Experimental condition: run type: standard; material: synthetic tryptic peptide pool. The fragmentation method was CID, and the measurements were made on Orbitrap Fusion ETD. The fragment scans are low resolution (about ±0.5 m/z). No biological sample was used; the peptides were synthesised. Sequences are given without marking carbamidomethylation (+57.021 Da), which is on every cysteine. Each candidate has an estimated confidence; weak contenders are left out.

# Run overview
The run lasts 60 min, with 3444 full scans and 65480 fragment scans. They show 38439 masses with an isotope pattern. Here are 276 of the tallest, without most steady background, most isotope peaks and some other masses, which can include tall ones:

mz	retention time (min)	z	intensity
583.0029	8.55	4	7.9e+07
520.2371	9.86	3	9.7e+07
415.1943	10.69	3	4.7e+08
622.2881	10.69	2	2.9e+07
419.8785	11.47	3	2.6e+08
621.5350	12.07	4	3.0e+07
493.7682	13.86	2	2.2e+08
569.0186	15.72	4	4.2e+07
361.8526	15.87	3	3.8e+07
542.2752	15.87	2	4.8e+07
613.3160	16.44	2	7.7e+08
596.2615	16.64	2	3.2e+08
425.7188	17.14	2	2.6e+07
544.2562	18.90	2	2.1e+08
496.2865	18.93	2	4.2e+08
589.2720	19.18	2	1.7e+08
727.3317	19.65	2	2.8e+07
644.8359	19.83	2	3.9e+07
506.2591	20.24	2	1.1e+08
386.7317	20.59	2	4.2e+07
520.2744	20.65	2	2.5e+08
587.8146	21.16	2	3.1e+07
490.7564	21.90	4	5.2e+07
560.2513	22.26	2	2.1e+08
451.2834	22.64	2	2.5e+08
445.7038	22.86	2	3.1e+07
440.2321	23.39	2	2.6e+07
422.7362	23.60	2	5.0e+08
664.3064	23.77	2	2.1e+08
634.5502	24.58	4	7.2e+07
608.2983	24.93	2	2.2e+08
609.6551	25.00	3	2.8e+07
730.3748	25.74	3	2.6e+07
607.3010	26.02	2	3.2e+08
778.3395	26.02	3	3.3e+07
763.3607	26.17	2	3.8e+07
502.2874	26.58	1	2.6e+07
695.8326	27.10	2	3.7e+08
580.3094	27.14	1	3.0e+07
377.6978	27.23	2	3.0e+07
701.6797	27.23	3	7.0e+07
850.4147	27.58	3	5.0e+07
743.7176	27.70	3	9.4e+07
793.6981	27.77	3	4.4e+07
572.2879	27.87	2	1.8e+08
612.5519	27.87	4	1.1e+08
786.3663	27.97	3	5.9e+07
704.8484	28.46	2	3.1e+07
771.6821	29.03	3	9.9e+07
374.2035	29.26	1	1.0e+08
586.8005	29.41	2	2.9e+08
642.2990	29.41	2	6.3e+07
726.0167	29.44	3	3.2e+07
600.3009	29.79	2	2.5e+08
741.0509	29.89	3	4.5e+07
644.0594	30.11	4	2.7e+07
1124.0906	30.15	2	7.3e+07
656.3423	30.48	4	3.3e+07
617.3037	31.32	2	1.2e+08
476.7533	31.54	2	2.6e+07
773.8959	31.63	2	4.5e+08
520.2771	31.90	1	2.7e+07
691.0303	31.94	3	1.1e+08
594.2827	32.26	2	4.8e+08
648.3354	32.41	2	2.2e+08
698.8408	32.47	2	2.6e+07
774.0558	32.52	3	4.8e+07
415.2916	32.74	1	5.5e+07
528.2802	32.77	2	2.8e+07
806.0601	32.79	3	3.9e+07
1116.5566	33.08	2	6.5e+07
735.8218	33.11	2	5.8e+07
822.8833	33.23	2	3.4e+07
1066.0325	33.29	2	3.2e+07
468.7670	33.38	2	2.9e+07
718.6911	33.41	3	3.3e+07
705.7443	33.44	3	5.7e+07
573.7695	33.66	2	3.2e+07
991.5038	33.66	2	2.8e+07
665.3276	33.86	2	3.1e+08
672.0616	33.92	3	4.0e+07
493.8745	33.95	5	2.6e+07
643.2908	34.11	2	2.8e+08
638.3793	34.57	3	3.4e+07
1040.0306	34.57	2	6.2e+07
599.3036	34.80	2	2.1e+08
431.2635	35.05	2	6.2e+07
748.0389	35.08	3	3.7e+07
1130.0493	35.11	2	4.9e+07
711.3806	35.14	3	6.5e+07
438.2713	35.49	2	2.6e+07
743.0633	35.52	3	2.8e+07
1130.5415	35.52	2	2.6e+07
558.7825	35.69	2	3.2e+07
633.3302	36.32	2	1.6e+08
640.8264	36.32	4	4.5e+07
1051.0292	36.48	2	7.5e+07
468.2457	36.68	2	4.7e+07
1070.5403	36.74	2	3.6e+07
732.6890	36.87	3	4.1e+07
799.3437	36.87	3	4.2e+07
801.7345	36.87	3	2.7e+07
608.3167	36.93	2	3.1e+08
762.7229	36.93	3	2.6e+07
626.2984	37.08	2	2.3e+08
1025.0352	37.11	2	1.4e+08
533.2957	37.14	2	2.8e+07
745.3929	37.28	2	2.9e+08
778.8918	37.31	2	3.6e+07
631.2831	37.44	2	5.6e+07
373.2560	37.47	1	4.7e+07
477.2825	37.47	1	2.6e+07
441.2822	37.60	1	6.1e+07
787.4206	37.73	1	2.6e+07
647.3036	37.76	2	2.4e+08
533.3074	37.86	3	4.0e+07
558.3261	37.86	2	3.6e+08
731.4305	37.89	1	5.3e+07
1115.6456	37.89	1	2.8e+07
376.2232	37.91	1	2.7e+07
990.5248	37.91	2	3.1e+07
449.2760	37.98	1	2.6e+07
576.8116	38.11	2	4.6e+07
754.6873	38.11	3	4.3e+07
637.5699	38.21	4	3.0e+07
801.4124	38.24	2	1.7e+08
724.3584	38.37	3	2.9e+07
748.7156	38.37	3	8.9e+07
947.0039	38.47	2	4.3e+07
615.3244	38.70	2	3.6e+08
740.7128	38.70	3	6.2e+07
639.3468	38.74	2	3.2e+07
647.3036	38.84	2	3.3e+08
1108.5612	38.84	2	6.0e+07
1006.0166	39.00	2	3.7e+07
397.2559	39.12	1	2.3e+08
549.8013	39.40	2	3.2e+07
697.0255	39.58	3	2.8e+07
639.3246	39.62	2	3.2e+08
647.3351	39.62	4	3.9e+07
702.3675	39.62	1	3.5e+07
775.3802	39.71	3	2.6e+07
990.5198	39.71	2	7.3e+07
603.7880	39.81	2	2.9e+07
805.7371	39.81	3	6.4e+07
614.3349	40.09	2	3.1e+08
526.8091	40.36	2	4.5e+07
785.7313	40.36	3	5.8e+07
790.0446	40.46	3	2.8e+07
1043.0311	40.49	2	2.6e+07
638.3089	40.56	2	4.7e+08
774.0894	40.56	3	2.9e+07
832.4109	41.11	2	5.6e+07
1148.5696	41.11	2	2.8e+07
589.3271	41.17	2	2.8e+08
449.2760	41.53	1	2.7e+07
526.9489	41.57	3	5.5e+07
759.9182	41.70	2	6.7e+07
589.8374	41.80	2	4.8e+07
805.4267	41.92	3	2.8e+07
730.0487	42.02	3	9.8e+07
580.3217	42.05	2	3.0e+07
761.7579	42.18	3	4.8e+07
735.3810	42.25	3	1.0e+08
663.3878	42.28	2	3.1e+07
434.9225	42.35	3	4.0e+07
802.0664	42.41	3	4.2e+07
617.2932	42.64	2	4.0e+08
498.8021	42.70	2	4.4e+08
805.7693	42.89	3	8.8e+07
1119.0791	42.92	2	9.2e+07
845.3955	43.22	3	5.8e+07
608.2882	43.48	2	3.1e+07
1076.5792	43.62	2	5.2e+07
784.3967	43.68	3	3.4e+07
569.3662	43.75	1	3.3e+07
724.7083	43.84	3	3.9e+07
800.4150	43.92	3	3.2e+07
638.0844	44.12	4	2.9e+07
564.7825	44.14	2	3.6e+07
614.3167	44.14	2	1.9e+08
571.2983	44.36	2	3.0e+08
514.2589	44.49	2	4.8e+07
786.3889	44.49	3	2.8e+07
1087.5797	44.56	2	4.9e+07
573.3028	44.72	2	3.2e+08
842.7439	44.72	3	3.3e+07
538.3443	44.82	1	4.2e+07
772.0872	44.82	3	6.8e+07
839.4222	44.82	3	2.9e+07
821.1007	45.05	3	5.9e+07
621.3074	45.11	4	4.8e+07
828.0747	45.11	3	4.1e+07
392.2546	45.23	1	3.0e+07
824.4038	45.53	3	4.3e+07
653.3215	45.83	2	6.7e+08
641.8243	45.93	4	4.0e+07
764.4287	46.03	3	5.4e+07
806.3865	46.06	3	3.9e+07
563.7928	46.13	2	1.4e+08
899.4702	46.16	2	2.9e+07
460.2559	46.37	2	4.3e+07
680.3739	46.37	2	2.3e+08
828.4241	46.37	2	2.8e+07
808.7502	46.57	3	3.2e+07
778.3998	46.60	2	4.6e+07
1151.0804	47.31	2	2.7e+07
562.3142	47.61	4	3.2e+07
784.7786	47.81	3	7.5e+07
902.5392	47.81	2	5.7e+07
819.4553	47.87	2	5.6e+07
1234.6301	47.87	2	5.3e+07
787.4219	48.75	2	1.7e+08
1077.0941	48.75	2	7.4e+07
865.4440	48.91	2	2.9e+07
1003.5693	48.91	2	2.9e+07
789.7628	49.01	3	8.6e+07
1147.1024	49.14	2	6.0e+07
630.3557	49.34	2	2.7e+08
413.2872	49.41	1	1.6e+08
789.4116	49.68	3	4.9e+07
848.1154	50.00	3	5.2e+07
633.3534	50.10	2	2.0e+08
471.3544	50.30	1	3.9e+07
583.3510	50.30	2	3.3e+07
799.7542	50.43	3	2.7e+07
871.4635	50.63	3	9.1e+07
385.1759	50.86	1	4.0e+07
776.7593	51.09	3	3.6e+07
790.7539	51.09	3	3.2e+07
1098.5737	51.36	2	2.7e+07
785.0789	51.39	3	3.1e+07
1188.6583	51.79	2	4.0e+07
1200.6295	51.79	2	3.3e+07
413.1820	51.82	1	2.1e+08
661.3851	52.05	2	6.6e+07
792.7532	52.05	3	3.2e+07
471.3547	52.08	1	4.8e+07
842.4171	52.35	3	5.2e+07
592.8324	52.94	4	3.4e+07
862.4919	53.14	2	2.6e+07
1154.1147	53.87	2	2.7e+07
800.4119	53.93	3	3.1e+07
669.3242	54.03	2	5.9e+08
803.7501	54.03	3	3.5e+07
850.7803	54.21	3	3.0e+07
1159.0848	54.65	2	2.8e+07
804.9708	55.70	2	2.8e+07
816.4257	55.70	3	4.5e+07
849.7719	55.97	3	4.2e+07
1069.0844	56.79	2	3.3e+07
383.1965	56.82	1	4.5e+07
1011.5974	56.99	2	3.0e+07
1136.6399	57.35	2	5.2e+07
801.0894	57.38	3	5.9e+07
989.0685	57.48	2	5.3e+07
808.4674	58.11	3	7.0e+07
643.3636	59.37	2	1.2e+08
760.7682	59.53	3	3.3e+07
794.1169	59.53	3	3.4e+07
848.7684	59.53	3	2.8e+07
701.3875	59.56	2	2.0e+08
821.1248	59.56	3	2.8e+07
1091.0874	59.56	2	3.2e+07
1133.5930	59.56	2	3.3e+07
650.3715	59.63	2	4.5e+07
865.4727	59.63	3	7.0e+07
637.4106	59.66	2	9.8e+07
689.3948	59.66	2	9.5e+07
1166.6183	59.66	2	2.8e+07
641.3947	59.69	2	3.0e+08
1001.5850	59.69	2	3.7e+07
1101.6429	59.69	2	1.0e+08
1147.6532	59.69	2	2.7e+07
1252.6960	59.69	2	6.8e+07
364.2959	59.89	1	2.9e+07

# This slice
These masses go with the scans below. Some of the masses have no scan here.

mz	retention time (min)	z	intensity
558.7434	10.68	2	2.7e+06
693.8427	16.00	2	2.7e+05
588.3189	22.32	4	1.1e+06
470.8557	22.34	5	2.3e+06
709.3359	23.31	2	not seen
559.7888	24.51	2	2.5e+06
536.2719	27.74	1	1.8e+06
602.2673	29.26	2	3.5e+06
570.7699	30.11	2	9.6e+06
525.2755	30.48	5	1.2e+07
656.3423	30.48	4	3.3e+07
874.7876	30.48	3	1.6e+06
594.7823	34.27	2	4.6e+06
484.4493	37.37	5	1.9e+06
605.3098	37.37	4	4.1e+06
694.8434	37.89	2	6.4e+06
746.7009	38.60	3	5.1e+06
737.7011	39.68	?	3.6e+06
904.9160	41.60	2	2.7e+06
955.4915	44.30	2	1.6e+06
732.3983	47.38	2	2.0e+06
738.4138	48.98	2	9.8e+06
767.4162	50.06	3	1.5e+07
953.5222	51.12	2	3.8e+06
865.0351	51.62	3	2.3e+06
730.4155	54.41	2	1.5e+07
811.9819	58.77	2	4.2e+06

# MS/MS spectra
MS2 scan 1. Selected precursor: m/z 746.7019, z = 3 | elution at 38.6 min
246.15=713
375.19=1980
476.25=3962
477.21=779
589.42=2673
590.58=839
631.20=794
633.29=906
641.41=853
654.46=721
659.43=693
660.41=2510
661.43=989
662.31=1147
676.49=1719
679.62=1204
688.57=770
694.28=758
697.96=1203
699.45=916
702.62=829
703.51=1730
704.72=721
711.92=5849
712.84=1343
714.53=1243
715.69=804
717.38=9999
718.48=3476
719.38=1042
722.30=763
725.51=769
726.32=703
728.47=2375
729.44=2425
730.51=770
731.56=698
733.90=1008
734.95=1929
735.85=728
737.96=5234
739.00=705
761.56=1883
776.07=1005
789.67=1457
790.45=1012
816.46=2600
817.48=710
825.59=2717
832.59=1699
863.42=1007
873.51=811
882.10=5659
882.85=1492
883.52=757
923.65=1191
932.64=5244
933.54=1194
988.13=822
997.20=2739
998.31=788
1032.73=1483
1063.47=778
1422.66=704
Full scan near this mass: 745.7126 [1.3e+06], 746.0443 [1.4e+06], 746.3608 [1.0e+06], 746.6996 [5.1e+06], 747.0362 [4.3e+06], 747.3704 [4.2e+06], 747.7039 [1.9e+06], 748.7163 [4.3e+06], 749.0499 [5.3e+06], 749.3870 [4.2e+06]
Peaks accounted for:
246.15  y2 +AR
375.19  y3 +E
476.25  y4 +T
589.42  y5 +L
660.41  y6 +A
717.38  y7 +G
816.46  y8 +V
688.57  y13²⁺
737.96  y14²⁺ +V
873.51  y17²⁺ +EAA
1063.47  y20²⁺ +LEH
863.42  b8
676.49  b12²⁺
1422.66  b13 +A
711.92  b13²⁺
761.56  b14²⁺ +V
789.67  b15²⁺ +G
825.59  b16²⁺ +A
882.10  b17²⁺ +L
932.64  b18²⁺ +T
997.20  b19²⁺ +E
1032.73  b20²⁺ +A
699.45  y7-H2O
923.65  b18-H2O²⁺
988.13  b19-H2O²⁺
477.21  y4 isotope
590.58  y5 isotope
661.43  y6 isotope
718.48  y7 isotope
817.48  y8 isotope
Assignment: LLEHEAAVDEEDAVGALTEAR (99%)

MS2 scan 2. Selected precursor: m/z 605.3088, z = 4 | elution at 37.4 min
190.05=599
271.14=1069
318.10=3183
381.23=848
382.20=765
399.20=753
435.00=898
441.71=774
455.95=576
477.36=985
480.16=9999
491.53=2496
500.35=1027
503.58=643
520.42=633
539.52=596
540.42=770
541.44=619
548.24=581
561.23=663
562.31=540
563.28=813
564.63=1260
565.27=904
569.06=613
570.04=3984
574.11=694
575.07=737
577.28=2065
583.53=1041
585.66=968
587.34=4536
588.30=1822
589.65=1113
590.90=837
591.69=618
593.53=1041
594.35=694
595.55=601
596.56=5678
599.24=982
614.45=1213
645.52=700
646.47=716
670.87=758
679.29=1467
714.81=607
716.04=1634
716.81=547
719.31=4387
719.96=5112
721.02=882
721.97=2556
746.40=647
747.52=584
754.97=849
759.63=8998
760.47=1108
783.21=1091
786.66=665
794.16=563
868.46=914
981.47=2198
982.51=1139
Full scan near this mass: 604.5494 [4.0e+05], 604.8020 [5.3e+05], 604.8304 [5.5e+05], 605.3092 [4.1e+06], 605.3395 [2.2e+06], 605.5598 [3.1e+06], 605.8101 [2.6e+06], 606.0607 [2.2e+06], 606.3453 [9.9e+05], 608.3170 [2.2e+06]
Peaks accounted for:
500.35  y8²⁺
614.45  y10²⁺ +VE
670.87  y11²⁺ +L
719.31  y12²⁺ +P
480.16  y12³⁺
754.97  y13²⁺ +A
679.29  y17³⁺
721.97  y18³⁺ +Q
759.63  y19³⁺ +I
318.10  b6²⁺
455.95  b8²⁺ +EF
981.47  b9 +A
491.53  b9²⁺
596.56  b11²⁺ +PL
271.14  y2-NH3
587.34  b11-H2O²⁺
783.21  b14-H2O²⁺ or y20³⁺
982.51  b9 isotope
Assignment: AAIQLHEFAPLVEYGCHGHLR (99%)

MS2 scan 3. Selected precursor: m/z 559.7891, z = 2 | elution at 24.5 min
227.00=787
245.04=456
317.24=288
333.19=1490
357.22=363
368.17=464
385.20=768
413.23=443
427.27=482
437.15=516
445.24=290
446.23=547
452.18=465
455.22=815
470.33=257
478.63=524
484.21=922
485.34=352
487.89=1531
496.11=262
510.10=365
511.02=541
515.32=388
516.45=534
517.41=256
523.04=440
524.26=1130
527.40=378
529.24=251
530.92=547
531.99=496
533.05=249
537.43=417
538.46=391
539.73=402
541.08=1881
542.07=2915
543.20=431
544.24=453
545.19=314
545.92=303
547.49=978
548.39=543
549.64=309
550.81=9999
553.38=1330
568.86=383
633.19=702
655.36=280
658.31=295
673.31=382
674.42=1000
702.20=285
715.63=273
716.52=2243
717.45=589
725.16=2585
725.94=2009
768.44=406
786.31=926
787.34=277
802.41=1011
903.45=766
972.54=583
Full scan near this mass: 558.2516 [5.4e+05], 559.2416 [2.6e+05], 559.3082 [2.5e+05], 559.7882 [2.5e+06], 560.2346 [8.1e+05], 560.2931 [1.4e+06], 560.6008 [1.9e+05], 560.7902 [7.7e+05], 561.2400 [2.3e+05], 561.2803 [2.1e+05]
Peaks accounted for:
333.19  y3 +GEK
446.23  y4 +I
674.42  y6 +DL
802.41  y7 +Q
903.45  y8 +T
487.89  y9²⁺ +A
317.24  b4
445.24  b5 +Q
673.31  b7 +DL
786.31  b8 +I
972.54  b10 +GE
427.27  b5-H2O
655.36  b7-H2O
768.44  b8-H2O
550.81  p-H2O²⁺
787.34  b8 isotope
Assignment: GSATQDLIGEK (99%)

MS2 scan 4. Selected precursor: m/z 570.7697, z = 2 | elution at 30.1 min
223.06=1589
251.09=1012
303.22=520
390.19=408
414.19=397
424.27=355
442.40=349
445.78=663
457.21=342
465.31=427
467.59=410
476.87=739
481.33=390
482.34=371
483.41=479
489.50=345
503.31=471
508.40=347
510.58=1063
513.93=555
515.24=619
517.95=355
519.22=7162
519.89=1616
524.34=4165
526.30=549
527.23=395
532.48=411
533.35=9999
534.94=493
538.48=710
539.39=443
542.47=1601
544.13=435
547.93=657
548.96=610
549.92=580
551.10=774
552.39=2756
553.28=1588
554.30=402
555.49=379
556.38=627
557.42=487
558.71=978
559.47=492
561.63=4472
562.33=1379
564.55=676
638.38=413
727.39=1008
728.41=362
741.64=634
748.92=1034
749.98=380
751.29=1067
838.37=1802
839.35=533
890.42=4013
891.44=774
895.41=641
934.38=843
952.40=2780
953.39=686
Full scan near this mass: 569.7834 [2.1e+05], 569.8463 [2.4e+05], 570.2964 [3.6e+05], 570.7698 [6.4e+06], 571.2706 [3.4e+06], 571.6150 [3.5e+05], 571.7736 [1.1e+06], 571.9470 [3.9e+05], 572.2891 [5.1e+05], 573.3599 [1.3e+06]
Peaks accounted for:
303.22  y4
390.19  y5 +S
503.31  y6 +L
727.39  y8 +SH
890.42  y9 +Y
251.09  b2 +SY
414.19  b3 +Y
638.38  b5 +SH
751.29  b6 +L
838.37  b7 +S
895.41  b8 +G
952.40  b9 +G
533.35  b10²⁺ +L
934.38  b9-H2O
524.34  b10-H2O²⁺
223.06  a2
561.63  p-H2O²⁺
728.41  y8 isotope
839.35  b7 isotope
891.44  y9 isotope
953.39  b9 isotope
Assignment: SYYSHLSGGLG (99%)

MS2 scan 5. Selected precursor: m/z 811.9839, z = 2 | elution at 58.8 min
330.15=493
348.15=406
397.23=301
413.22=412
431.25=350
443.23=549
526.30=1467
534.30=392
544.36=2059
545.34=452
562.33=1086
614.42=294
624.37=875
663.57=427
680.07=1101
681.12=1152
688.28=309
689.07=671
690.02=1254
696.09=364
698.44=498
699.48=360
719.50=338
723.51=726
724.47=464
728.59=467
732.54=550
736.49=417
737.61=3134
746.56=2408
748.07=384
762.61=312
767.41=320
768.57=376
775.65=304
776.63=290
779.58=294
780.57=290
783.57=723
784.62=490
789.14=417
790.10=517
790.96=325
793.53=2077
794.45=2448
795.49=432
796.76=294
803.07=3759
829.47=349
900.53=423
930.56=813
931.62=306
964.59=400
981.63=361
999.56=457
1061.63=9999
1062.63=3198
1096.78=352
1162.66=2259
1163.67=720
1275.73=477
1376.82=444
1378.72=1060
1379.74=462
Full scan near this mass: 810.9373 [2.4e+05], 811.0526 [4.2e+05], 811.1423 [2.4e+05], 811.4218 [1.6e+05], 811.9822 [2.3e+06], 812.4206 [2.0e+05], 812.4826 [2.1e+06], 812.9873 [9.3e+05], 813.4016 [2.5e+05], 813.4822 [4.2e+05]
Peaks accounted for:
624.37  y5
723.51  y6 +V
794.45  y7 +A
964.59  y9 +GL
1061.63  y10 +P
1162.66  y11 +T
1275.73  y12 +L
1376.82  y13 +T
689.07  y13²⁺
762.61  y14²⁺ +F
348.15  b3 +VFT
562.33  b5 +LT
829.47  b8 +PGL
900.53  b9 +A
999.56  b10 +V
1378.72  b13 +HLE
690.02  b13²⁺
746.56  b14²⁺ +I
680.07  y13-H2O²⁺
330.15  b3-H2O
443.23  b4-H2O
544.36  b5-H2O
698.44  b7-H2O
981.63  b10-H2O
681.12  b13-H2O²⁺
737.61  b14-H2O²⁺
534.30  a5
803.07  p-H2O²⁺
795.49  y7 isotope
1062.63  y10 isotope
1163.67  y11 isotope
1379.74  b13 isotope
Assignment: VFTLTPGLAVHLEIL (99%)

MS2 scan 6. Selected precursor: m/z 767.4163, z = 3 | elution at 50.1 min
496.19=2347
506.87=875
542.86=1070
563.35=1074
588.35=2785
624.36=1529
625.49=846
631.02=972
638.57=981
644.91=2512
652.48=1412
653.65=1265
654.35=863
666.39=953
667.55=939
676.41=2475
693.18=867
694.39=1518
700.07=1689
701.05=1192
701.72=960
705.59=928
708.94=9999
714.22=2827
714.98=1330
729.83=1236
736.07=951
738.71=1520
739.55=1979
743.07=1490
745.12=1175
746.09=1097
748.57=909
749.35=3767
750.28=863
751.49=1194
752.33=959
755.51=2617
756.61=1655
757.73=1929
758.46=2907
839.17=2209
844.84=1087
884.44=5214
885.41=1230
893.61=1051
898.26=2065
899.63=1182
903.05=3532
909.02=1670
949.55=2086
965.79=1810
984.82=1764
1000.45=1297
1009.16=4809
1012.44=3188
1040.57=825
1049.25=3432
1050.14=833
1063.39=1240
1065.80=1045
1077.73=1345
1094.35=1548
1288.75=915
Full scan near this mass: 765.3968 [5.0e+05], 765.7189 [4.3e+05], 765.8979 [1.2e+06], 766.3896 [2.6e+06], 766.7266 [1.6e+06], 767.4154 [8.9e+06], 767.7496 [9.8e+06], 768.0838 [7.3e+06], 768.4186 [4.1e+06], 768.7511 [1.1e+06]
Peaks accounted for:
1012.44  y9
588.35  y10²⁺ +Y
903.05  y16²⁺
1094.35  y20²⁺
496.19  b5
694.39  b7 +VV
751.49  b8 +G
563.35  b11²⁺ +IFN
1288.75  b12 +Y
644.91  b12²⁺
1077.73  b20²⁺
676.41  b7-H2O
Assignment: LVPVSVVGIFNYFGAESLFNK (30%)

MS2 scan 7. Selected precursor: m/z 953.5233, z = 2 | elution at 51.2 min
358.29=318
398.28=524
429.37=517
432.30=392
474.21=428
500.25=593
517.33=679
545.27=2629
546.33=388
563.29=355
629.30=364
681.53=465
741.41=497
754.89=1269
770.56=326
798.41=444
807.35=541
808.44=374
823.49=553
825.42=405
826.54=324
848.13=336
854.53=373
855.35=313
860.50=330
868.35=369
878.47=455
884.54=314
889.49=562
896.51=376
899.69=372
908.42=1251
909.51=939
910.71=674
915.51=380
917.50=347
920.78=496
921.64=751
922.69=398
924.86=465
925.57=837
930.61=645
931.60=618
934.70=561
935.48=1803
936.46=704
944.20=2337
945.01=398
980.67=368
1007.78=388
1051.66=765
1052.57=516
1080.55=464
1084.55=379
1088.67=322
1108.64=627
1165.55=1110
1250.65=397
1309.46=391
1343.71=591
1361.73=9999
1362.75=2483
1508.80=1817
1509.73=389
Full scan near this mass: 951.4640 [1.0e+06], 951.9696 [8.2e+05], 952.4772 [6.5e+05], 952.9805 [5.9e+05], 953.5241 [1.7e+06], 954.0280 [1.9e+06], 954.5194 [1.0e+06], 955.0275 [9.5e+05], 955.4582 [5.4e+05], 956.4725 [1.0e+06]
Peaks accounted for:
807.35  y7
908.42  y8 +T
1108.64  y10 +TV
1165.55  y11 +G
741.41  b6
798.41  b7 +G
398.28  y4-H2O
980.67  b9-H2O
770.56  a7
944.20  p-H2O²⁺
Assignment: LRFPVQGTVTFEDVAVK (85%)

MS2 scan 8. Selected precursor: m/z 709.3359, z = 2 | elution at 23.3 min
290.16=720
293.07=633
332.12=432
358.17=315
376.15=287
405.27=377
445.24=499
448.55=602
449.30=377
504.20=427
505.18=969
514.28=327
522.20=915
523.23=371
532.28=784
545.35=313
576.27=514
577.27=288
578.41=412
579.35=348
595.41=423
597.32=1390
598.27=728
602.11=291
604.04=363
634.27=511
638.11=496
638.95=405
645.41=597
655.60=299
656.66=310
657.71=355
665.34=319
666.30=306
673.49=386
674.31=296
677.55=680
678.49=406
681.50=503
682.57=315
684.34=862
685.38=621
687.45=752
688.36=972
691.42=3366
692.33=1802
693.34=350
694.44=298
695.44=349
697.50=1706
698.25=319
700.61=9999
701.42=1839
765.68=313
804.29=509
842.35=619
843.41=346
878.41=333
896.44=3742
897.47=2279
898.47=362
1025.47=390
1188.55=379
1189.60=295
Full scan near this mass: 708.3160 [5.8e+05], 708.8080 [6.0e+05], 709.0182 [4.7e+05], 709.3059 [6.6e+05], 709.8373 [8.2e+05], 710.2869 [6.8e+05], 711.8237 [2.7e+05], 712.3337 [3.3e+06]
Peaks accounted for:
597.32  y5
684.34  y6 +S
896.44  y8 +PD
1025.47  y9 +E
1188.55  y10 +Y
522.20  b4
878.41  y8-H2O
376.15  b3-NH3
504.20  b4-H2O
505.18  b4-NH3
602.11  b5-NH3
804.29  b7-NH3
700.61  p-H2O²⁺
523.23  b4 isotope
598.27  y5 isotope
897.47  y8 isotope
1189.60  y10 isotope
Assignment: QTYEPDSPPEVR (99%)

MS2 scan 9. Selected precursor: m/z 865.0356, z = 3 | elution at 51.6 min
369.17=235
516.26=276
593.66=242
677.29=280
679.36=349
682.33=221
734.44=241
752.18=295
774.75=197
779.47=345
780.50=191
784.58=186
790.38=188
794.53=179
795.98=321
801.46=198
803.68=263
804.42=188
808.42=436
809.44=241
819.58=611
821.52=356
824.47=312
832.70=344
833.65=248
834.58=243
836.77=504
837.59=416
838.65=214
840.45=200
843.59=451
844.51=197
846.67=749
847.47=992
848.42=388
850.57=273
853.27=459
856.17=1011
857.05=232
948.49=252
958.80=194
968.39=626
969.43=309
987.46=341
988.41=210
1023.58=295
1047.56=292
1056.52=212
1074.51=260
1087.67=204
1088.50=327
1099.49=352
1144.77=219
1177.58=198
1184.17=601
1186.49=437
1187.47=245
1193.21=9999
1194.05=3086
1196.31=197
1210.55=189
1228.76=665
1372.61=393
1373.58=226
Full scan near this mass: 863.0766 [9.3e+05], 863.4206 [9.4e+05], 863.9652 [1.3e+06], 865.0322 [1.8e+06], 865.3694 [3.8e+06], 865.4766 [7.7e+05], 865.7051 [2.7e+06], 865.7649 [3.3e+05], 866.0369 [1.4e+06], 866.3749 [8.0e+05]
Peaks accounted for:
369.17  y3 +GHR
516.26  y4 +F
679.36  y5 +Y
808.42  y6 +E
968.39  y7 +C
1099.49  y8 +M
1186.49  y9 +S
1372.61  y11 +GE
1023.58  y16²⁺
1193.21  y19²⁺ +PLE
1228.76  y20²⁺ +A
677.29  b6
824.47  b7 +F
987.46  b8 +Y
1074.51  b9 +S
1056.52  b9-H2O
809.44  y6 isotope
988.41  b8 isotope
1187.47  y9 isotope
1373.58  y11 isotope
Assignment: HAPLEEFYSFGESMCEYFGHR (99%)

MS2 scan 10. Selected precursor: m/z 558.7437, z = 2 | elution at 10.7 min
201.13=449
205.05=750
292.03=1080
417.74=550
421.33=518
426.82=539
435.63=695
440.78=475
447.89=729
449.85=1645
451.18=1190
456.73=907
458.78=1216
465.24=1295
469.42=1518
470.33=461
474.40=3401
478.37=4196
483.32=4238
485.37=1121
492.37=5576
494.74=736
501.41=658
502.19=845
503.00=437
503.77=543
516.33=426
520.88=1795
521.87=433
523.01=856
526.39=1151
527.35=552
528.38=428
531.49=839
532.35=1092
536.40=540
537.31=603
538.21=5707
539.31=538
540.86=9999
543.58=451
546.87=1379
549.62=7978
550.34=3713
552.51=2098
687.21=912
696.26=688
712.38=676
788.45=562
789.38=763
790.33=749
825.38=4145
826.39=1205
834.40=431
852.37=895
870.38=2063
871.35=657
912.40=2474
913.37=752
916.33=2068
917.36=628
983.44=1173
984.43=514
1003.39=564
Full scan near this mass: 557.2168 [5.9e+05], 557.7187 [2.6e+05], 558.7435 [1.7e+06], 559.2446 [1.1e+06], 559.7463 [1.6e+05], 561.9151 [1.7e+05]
Peaks accounted for:
205.05  y2 +AD
292.03  y3 +S
687.21  y6 +HEE
916.33  y8 +TQ
458.78  y8²⁺
1003.39  y9 +S
502.19  y9²⁺
201.13  b2 +LS
696.26  b6
825.38  b7 +E
912.40  b8 +S
456.73  b8²⁺
983.44  b9 +A
492.37  b9²⁺
449.85  y8-H2O²⁺
549.62  p-H2O²⁺
826.39  b7 isotope
913.37  b8 isotope
917.36  y8 isotope
984.43  b9 isotope
Assignment: LSTQHEESAD (99%)

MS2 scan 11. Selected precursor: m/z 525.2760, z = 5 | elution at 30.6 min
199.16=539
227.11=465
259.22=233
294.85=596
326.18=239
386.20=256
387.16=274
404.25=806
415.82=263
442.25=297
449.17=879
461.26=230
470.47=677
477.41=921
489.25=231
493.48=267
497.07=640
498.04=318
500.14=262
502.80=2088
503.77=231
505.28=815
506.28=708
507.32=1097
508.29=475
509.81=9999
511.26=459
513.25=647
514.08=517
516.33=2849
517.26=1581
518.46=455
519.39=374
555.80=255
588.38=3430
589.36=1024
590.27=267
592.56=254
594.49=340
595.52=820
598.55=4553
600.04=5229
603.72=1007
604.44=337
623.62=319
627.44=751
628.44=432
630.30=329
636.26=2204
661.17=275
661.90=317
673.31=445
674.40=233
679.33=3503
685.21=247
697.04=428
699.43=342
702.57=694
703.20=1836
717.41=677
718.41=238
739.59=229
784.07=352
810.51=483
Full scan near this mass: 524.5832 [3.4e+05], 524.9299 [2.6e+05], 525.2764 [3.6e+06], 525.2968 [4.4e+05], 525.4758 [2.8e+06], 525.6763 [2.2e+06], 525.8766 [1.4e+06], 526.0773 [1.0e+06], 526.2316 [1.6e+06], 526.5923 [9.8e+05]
Peaks accounted for:
404.25  y3 +QEK
588.38  y5 +AL
717.41  y6 +E
227.11  b2 +LI
442.25  b4 +SQ
598.55  b15³⁺
679.33  b17³⁺ +LE
636.26  b11²⁺ or b16³⁺
589.36  y5 isotope
718.41  y6 isotope
Assignment: LISQEALLHQHHCPQLEALQEK (99%)

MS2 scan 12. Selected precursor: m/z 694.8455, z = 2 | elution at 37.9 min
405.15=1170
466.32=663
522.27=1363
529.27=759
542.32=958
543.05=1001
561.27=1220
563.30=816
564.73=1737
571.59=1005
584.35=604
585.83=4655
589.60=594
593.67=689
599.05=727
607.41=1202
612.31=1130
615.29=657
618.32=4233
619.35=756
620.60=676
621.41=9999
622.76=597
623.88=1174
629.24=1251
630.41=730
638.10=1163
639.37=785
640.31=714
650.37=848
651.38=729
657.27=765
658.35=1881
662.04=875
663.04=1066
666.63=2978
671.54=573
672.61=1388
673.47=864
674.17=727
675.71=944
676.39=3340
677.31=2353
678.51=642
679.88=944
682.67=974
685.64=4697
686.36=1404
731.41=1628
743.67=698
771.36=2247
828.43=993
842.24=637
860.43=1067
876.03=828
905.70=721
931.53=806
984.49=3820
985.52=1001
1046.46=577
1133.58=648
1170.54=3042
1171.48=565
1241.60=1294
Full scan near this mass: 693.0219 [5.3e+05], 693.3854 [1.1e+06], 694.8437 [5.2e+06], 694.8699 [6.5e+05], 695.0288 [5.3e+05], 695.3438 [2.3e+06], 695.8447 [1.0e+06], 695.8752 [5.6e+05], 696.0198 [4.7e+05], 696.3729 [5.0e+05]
Peaks accounted for:
405.15  y3 +WAE
561.27  y4 +R
618.32  y5 +G
731.41  y6 +L
860.43  y7 +E
931.53  y8 +A
466.32  y8²⁺
1046.46  y9 +D
1133.58  y10 +S
623.88  y11²⁺ +L
529.27  b6
658.35  b7 +E
771.36  b8 +L
828.43  b9 +G
984.49  b10 +R
1170.54  b11 +W
585.83  b11²⁺
1241.60  b12 +A
621.41  b12²⁺
685.64  p-H2O²⁺
619.35  y5 isotope
985.52  b10 isotope
1171.48  b11 isotope
Assignment: AALSDAELGRWAE (99%)

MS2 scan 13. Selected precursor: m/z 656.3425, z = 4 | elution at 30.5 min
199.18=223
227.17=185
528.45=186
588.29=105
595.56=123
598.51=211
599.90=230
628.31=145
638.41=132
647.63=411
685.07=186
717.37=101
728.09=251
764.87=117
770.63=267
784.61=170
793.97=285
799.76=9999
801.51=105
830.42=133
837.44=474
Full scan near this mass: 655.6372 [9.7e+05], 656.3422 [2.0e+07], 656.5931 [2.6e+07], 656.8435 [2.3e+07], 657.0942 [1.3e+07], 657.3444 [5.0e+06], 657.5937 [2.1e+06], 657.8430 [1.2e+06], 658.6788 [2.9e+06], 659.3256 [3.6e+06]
Peaks accounted for:
770.63  y19³⁺
799.76  y20³⁺ +S
837.44  y21³⁺ +I
598.51  b15³⁺
199.18  a2
Assignment: LISQEALLHQHHCPQLEALQEK (90%)

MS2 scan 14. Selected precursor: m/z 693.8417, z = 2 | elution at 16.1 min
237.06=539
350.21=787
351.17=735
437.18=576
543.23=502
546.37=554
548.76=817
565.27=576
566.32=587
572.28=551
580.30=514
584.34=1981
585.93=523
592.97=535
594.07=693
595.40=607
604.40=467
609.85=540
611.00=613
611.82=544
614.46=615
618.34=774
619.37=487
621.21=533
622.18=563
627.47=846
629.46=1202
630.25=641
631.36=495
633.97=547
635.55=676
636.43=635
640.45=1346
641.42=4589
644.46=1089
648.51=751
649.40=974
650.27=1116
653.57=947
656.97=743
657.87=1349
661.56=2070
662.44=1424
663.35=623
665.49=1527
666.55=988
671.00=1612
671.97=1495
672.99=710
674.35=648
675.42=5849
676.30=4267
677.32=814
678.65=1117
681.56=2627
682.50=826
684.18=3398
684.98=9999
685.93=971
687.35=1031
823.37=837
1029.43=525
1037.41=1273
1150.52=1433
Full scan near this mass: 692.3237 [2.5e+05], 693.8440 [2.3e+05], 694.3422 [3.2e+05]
Peaks accounted for:
823.37  y7
1037.41  y9 +TL
1150.52  y10 +I
644.46  y11²⁺ +H
237.06  b2 +VH
350.21  b3 +I
548.76  b9²⁺
584.34  b10²⁺ +A
641.42  b11²⁺ +N
546.37  b5-H2O
684.98  p-H2O²⁺
Assignment: VHITLHHEEANS (99%)

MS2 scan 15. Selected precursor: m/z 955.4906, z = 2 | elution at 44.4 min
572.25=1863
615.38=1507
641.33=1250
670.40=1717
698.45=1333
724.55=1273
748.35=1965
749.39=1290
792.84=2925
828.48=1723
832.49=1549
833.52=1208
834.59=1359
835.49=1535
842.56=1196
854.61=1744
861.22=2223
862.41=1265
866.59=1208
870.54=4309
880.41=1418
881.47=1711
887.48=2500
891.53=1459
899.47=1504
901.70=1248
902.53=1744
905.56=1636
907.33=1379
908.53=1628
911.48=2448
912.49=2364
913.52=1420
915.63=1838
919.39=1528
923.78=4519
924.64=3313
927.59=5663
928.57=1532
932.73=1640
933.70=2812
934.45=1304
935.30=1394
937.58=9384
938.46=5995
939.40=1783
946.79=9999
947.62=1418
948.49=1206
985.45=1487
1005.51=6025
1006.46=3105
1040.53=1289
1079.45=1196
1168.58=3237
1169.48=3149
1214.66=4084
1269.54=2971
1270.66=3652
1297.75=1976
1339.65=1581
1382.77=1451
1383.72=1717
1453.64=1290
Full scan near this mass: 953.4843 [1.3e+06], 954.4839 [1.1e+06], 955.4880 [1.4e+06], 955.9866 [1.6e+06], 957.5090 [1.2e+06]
Peaks accounted for:
748.35  y6
948.49  y8 +SL
1005.51  y9 +G
1168.58  y10 +Y
1269.54  y11 +T
1382.77  y12 +L
1453.64  y13 +A
834.59  y15²⁺ +TL
641.33  b6
905.56  b8 +TY
887.48  b8-H2O
946.79  p-H2O²⁺
1006.46  y9 isotope
Assignment: LETLALTYGSLDEEDLK (99%)

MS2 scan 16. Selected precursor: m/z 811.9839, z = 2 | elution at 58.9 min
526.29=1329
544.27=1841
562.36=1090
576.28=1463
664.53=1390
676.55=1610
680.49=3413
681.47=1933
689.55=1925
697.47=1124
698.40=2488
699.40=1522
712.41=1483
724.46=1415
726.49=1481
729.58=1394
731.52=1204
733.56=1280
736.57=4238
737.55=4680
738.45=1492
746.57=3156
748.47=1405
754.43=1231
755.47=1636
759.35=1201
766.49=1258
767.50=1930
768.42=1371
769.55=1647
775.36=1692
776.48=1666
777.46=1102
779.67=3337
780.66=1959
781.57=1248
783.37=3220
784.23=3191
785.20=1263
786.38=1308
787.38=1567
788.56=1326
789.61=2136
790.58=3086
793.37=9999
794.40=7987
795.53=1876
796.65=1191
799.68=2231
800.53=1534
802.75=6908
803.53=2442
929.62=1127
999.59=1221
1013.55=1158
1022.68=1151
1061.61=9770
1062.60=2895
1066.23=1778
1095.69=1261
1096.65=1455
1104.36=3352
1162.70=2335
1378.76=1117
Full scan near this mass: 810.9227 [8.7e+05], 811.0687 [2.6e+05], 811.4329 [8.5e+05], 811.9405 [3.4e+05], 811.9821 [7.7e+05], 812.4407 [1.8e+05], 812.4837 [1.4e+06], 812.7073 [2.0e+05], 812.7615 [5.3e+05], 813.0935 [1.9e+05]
Same precursor as scan 5 and at about the same time. Shared peaks include that scan's b5, b10, b13, b14²⁺, y10 and y11.
Peaks accounted for:
1061.61  y10
1162.70  y11 +T
562.36  b5
999.59  b10
1378.76  b13 +HLE
746.57  b14²⁺ +I
544.27  b5-H2O
698.40  b7-H2O
802.75  p-H2O²⁺
1062.60  y10 isotope
Assignment: VFTLTPGLAVHLEIL (85%)

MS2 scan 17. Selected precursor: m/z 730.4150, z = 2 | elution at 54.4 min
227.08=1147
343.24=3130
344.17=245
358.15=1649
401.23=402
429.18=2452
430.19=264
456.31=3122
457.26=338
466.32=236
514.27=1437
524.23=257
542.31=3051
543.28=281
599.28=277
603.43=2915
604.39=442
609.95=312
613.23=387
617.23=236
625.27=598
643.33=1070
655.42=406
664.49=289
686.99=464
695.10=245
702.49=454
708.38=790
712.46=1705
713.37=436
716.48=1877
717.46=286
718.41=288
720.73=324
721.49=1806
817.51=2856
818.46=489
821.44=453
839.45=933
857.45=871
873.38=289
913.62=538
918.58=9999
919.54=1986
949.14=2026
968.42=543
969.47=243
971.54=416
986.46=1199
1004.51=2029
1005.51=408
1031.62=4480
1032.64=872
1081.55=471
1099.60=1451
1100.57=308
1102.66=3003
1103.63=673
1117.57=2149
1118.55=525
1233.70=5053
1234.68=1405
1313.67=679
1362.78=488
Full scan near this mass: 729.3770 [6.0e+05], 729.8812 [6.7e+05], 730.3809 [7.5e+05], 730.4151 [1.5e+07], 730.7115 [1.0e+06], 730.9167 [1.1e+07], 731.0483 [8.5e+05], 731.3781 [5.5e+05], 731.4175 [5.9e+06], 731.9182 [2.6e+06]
Peaks accounted for:
343.24  y3 +PVK
456.31  y4 +L
603.43  y5 +F
716.48  y6 +L
817.51  y7 +T
918.58  y8 +T
1031.62  y9 +I
1102.66  y10 +A
1233.70  y11 +M
1362.78  y12 +E
227.08  b2 +PE
358.15  b3 +M
429.18  b4 +A
542.31  b5 +I
643.33  b6 +T
857.45  b8 +TL
1004.51  b9 +F
1117.57  b10 +L
1313.67  b12 +PV
524.23  b5-H2O
625.27  b6-H2O
839.45  b8-H2O
986.46  b9-H2O
1099.60  b10-H2O
401.23  a4
514.27  a5
721.49  p-H2O²⁺
430.19  b4 isotope
457.26  y4 isotope
543.28  b5 isotope
604.39  y5 isotope
717.46  y6 isotope
818.46  y7 isotope
919.54  y8 isotope
1005.51  b9 isotope
1032.64  y9 isotope
1103.63  y10 isotope
1118.55  b10 isotope
1234.68  y11 isotope
Assignment: PEMAITTLFLPVK (99%)

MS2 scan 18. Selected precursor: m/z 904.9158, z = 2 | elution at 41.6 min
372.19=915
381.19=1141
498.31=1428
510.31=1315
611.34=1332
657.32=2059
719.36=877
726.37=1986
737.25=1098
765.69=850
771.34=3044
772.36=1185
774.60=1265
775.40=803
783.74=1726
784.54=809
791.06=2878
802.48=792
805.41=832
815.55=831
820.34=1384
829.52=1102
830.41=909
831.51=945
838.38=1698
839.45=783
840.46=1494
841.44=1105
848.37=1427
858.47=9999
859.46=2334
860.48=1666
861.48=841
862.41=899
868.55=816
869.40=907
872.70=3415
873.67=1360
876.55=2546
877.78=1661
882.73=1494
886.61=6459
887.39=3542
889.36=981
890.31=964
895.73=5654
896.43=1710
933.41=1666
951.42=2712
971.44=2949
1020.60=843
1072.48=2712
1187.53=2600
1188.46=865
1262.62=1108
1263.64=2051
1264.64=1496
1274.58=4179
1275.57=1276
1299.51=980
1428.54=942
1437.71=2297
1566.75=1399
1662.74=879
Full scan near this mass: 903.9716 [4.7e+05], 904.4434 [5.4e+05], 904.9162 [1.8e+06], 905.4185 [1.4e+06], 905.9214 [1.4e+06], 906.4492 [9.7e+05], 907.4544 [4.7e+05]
Peaks accounted for:
381.19  y3 +SFK
510.31  y4 +E
657.32  y5 +F
771.34  y6 +N
858.47  y7 +S
971.44  y8 +L
1072.48  y9 +T
1187.53  y10 +D
1274.58  y11 +S
1437.71  y12 +Y
1566.75  y13 +E
848.37  y14²⁺ +E
372.19  b3 +IEE
737.25  b6 +YSD
838.38  b7 +T
951.42  b8 +L
1299.51  b11 +SNF
1428.54  b12 +E
1662.74  b14 +SF
820.34  b7-H2O
933.41  b8-H2O
719.36  b6-H2O or y12²⁺
895.73  p-H2O²⁺
772.36  y6 isotope
839.45  b7 isotope
859.46  y7 isotope
1188.46  y10 isotope
1275.57  y11 isotope
Assignment: IEEYSDTLSNFESFK (99%)

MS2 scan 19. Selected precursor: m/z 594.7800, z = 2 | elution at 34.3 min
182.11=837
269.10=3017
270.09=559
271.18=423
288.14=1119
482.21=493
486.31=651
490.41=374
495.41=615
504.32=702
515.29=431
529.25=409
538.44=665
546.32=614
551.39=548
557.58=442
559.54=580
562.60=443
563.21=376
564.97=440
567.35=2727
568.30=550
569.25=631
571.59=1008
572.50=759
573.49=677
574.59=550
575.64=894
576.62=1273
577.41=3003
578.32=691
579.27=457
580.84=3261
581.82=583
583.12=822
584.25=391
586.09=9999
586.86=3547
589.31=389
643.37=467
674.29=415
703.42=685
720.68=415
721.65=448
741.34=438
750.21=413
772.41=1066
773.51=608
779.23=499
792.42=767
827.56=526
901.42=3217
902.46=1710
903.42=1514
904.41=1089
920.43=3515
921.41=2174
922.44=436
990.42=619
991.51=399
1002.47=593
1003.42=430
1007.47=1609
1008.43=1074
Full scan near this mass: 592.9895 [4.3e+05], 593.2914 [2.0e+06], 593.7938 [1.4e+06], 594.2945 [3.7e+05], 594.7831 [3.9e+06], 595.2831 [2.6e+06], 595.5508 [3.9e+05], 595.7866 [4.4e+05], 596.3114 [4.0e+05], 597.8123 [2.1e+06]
Peaks accounted for:
182.11  y1 +Y
269.10  y2 +S
515.29  y4 +FV
643.37  y5 +K
772.41  y6 +E
901.42  y7 +E
1002.47  y8 +T
288.14  b2 +WT
546.32  b4 +EE
674.29  b5 +K
920.43  b7 +FV
1007.47  b8 +S
990.42  b8-NH3
586.09  p-H2O²⁺
773.51  y6 isotope
921.41  b7 isotope
991.51  b8-NH3 isotope
1003.42  y8 isotope
1008.43  b8 isotope
Assignment: WTEEKFVSY (99%)

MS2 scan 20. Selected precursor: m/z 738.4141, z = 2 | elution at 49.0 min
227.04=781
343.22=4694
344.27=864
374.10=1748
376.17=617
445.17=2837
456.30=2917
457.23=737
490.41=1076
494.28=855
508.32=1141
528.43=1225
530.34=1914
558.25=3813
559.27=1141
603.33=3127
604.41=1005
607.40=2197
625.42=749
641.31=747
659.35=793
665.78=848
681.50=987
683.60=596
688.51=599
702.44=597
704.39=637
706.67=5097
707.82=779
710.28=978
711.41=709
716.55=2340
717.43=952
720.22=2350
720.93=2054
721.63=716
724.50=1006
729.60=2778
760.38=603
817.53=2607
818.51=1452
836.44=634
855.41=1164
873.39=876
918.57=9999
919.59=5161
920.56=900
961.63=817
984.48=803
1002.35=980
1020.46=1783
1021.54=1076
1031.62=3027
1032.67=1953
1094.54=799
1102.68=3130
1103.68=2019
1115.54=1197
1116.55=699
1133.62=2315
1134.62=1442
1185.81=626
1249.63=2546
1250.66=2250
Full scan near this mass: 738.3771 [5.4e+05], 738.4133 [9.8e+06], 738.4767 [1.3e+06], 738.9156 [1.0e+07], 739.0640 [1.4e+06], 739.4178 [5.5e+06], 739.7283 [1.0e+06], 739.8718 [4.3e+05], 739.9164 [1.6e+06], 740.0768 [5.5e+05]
Relative to scan 17, this peptide measures about 16.00 Da heavier. Recurring here: that scan's y3, y4, y5, y6, y7, y8, y9 and y10. Shifted by that mass: that scan's b3 to 374.10, b4 to 445.17, b5 to 558.25, b6 to 659.35, b8 to 873.39.
Peaks accounted for:
343.22  y3 +PVK
456.30  y4 +L
603.33  y5 +F
716.55  y6 +L
817.53  y7 +T
918.57  y8 +T
1031.62  y9 +I
1102.68  y10 +A
1249.63  y11 +M(ox)
625.42  y11²⁺
227.04  b2 +PE
374.10  b3 +M(ox)
445.17  b4 +A
558.25  b5 +I
659.35  b6 +T
760.38  b7 +T
873.39  b8 +L
1020.46  b9 +F
1133.62  b10 +L
641.31  b6-H2O
855.41  b8-H2O
1115.54  b10-H2O
530.34  a5
729.60  p-H2O²⁺
457.23  y4 isotope
559.27  b5 isotope
604.41  y5 isotope
717.43  y6 isotope
818.51  y7 isotope
919.59  y8 isotope
1021.54  b9 isotope
1032.67  y9 isotope
1103.68  y10 isotope
1116.55  b10-H2O isotope
1134.62  b10 isotope
1250.66  y11 isotope
Assignment: PEM(ox)AITTLFLPVK (99%)

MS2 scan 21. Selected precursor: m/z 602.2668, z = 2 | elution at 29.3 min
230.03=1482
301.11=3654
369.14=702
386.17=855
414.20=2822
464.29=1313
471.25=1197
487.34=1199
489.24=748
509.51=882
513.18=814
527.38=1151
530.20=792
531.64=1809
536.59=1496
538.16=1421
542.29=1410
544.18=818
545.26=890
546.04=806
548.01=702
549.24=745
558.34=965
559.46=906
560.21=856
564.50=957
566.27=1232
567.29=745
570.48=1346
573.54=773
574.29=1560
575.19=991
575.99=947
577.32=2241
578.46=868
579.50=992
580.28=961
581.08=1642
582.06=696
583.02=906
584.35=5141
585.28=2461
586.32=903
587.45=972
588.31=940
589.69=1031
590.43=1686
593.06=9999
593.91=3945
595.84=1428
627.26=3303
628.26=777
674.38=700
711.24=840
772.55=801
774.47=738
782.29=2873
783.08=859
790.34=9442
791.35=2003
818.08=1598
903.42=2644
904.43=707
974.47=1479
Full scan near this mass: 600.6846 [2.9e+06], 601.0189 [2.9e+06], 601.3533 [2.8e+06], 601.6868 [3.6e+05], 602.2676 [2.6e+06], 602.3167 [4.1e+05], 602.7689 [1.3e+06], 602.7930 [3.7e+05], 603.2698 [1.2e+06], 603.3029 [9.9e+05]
Peaks accounted for:
627.26  y6
790.34  y7 +Y
903.42  y8 +I
974.47  y9 +A
230.03  b2 +DN
301.11  b3 +A
414.20  b4 +I
577.32  b5 +Y
560.21  b5-NH3
386.17  a4
549.24  a5
593.06  p-H2O²⁺
578.46  b5 isotope
628.26  y6 isotope
791.35  y7 isotope
904.43  y8 isotope
Assignment: DNAIYGEHGDL (99%)

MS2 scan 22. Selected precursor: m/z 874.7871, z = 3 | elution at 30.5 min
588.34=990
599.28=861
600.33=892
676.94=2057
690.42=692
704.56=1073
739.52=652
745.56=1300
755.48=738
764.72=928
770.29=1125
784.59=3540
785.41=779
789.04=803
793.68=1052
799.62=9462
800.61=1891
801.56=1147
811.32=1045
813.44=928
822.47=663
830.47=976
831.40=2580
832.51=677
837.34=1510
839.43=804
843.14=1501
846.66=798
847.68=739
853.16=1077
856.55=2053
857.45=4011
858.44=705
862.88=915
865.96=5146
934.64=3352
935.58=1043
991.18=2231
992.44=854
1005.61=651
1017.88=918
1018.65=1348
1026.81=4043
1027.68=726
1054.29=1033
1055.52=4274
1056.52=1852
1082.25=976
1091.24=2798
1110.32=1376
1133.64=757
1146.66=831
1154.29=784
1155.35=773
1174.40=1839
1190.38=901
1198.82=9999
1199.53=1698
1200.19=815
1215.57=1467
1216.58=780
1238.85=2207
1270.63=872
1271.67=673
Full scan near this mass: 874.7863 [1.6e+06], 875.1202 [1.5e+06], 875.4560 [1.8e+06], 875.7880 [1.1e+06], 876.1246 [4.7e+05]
Peaks accounted for:
588.34  y5
830.47  y7 +LE
1055.52  y9 +PQ
1215.57  y10 +C
676.94  y11²⁺ +H
745.56  y12²⁺ +H
934.64  y15²⁺ +LHQ
991.18  y16²⁺ +L
1026.81  y17²⁺ +A
1091.24  y18²⁺ +E
1198.82  y20²⁺ +SQ
799.62  y20³⁺
837.34  y21³⁺ +I
755.48  b7
1005.61  b9 +LH
1133.64  b10 +Q
1270.63  b11 +H
704.56  b12²⁺ +H
784.59  b13²⁺ +C
1110.32  b19²⁺
1174.40  b20²⁺ +Q
1238.85  b21²⁺ +E
813.44  y7-NH3
1056.52  y9 isotope
1216.58  y10 isotope
1271.67  b11 isotope
Assignment: LISQEALLHQHHCPQLEALQEK (99%)

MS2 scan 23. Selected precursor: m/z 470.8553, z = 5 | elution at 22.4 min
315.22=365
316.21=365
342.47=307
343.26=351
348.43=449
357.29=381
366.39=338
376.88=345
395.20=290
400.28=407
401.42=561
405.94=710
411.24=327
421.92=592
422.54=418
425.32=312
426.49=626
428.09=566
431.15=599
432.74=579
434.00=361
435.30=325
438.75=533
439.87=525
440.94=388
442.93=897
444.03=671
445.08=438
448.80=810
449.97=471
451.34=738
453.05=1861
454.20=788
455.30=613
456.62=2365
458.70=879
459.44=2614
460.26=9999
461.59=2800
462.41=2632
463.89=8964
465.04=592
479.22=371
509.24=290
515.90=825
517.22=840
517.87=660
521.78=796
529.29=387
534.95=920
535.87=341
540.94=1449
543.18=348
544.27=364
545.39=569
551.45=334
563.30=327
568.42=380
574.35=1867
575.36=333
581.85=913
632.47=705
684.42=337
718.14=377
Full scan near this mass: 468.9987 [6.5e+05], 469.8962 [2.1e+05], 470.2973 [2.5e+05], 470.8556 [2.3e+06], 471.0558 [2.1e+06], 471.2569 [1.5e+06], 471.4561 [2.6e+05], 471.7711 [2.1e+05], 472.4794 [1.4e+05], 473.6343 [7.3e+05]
Peaks accounted for:
425.32  y3 +LHR
684.42  y6 +TGT
517.22  y9²⁺ +VIH
581.85  y10²⁺ +E
460.26  y12³⁺ +NT
540.94  y15³⁺ +GQG
574.35  y16³⁺ +T
343.26  b3 +LKT
Assignment: LKTLSSTGQGNTEVIHTGTLHR (99%)

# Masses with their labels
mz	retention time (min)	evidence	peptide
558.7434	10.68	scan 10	LSTQHEESAD
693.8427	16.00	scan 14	VHITLHHEEANS
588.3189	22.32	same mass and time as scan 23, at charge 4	LKTLSSTGQGNTEVIHTGTLHR
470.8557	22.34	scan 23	LKTLSSTGQGNTEVIHTGTLHR
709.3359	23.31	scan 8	QTYEPDSPPEVR
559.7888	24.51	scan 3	GSATQDLIGEK
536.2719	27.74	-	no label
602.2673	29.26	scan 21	DNAIYGEHGDL
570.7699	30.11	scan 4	SYYSHLSGGLG
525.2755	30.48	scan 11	LISQEALLHQHHCPQLEALQEK
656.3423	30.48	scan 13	LISQEALLHQHHCPQLEALQEK
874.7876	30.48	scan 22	LISQEALLHQHHCPQLEALQEK
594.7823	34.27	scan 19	WTEEKFVSY
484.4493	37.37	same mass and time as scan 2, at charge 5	AAIQLHEFAPLVEYGCHGHLR
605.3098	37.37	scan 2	AAIQLHEFAPLVEYGCHGHLR
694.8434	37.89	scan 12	AALSDAELGRWAE
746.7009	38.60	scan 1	LLEHEAAVDEEDAVGALTEAR
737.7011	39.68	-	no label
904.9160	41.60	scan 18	IEEYSDTLSNFESFK
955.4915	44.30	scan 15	LETLALTYGSLDEEDLK
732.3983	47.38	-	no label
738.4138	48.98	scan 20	PEM(ox)AITTLFLPVK
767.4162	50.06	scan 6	LVPVSVVGIFNYFGAESLFNK (only a guess)
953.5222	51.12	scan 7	LRFPVQGTVTFEDVAVK
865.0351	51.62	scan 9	HAPLEEFYSFGESMCEYFGHR
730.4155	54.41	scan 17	PEMAITTLFLPVK
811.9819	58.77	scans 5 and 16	VFTLTPGLAVHLEIL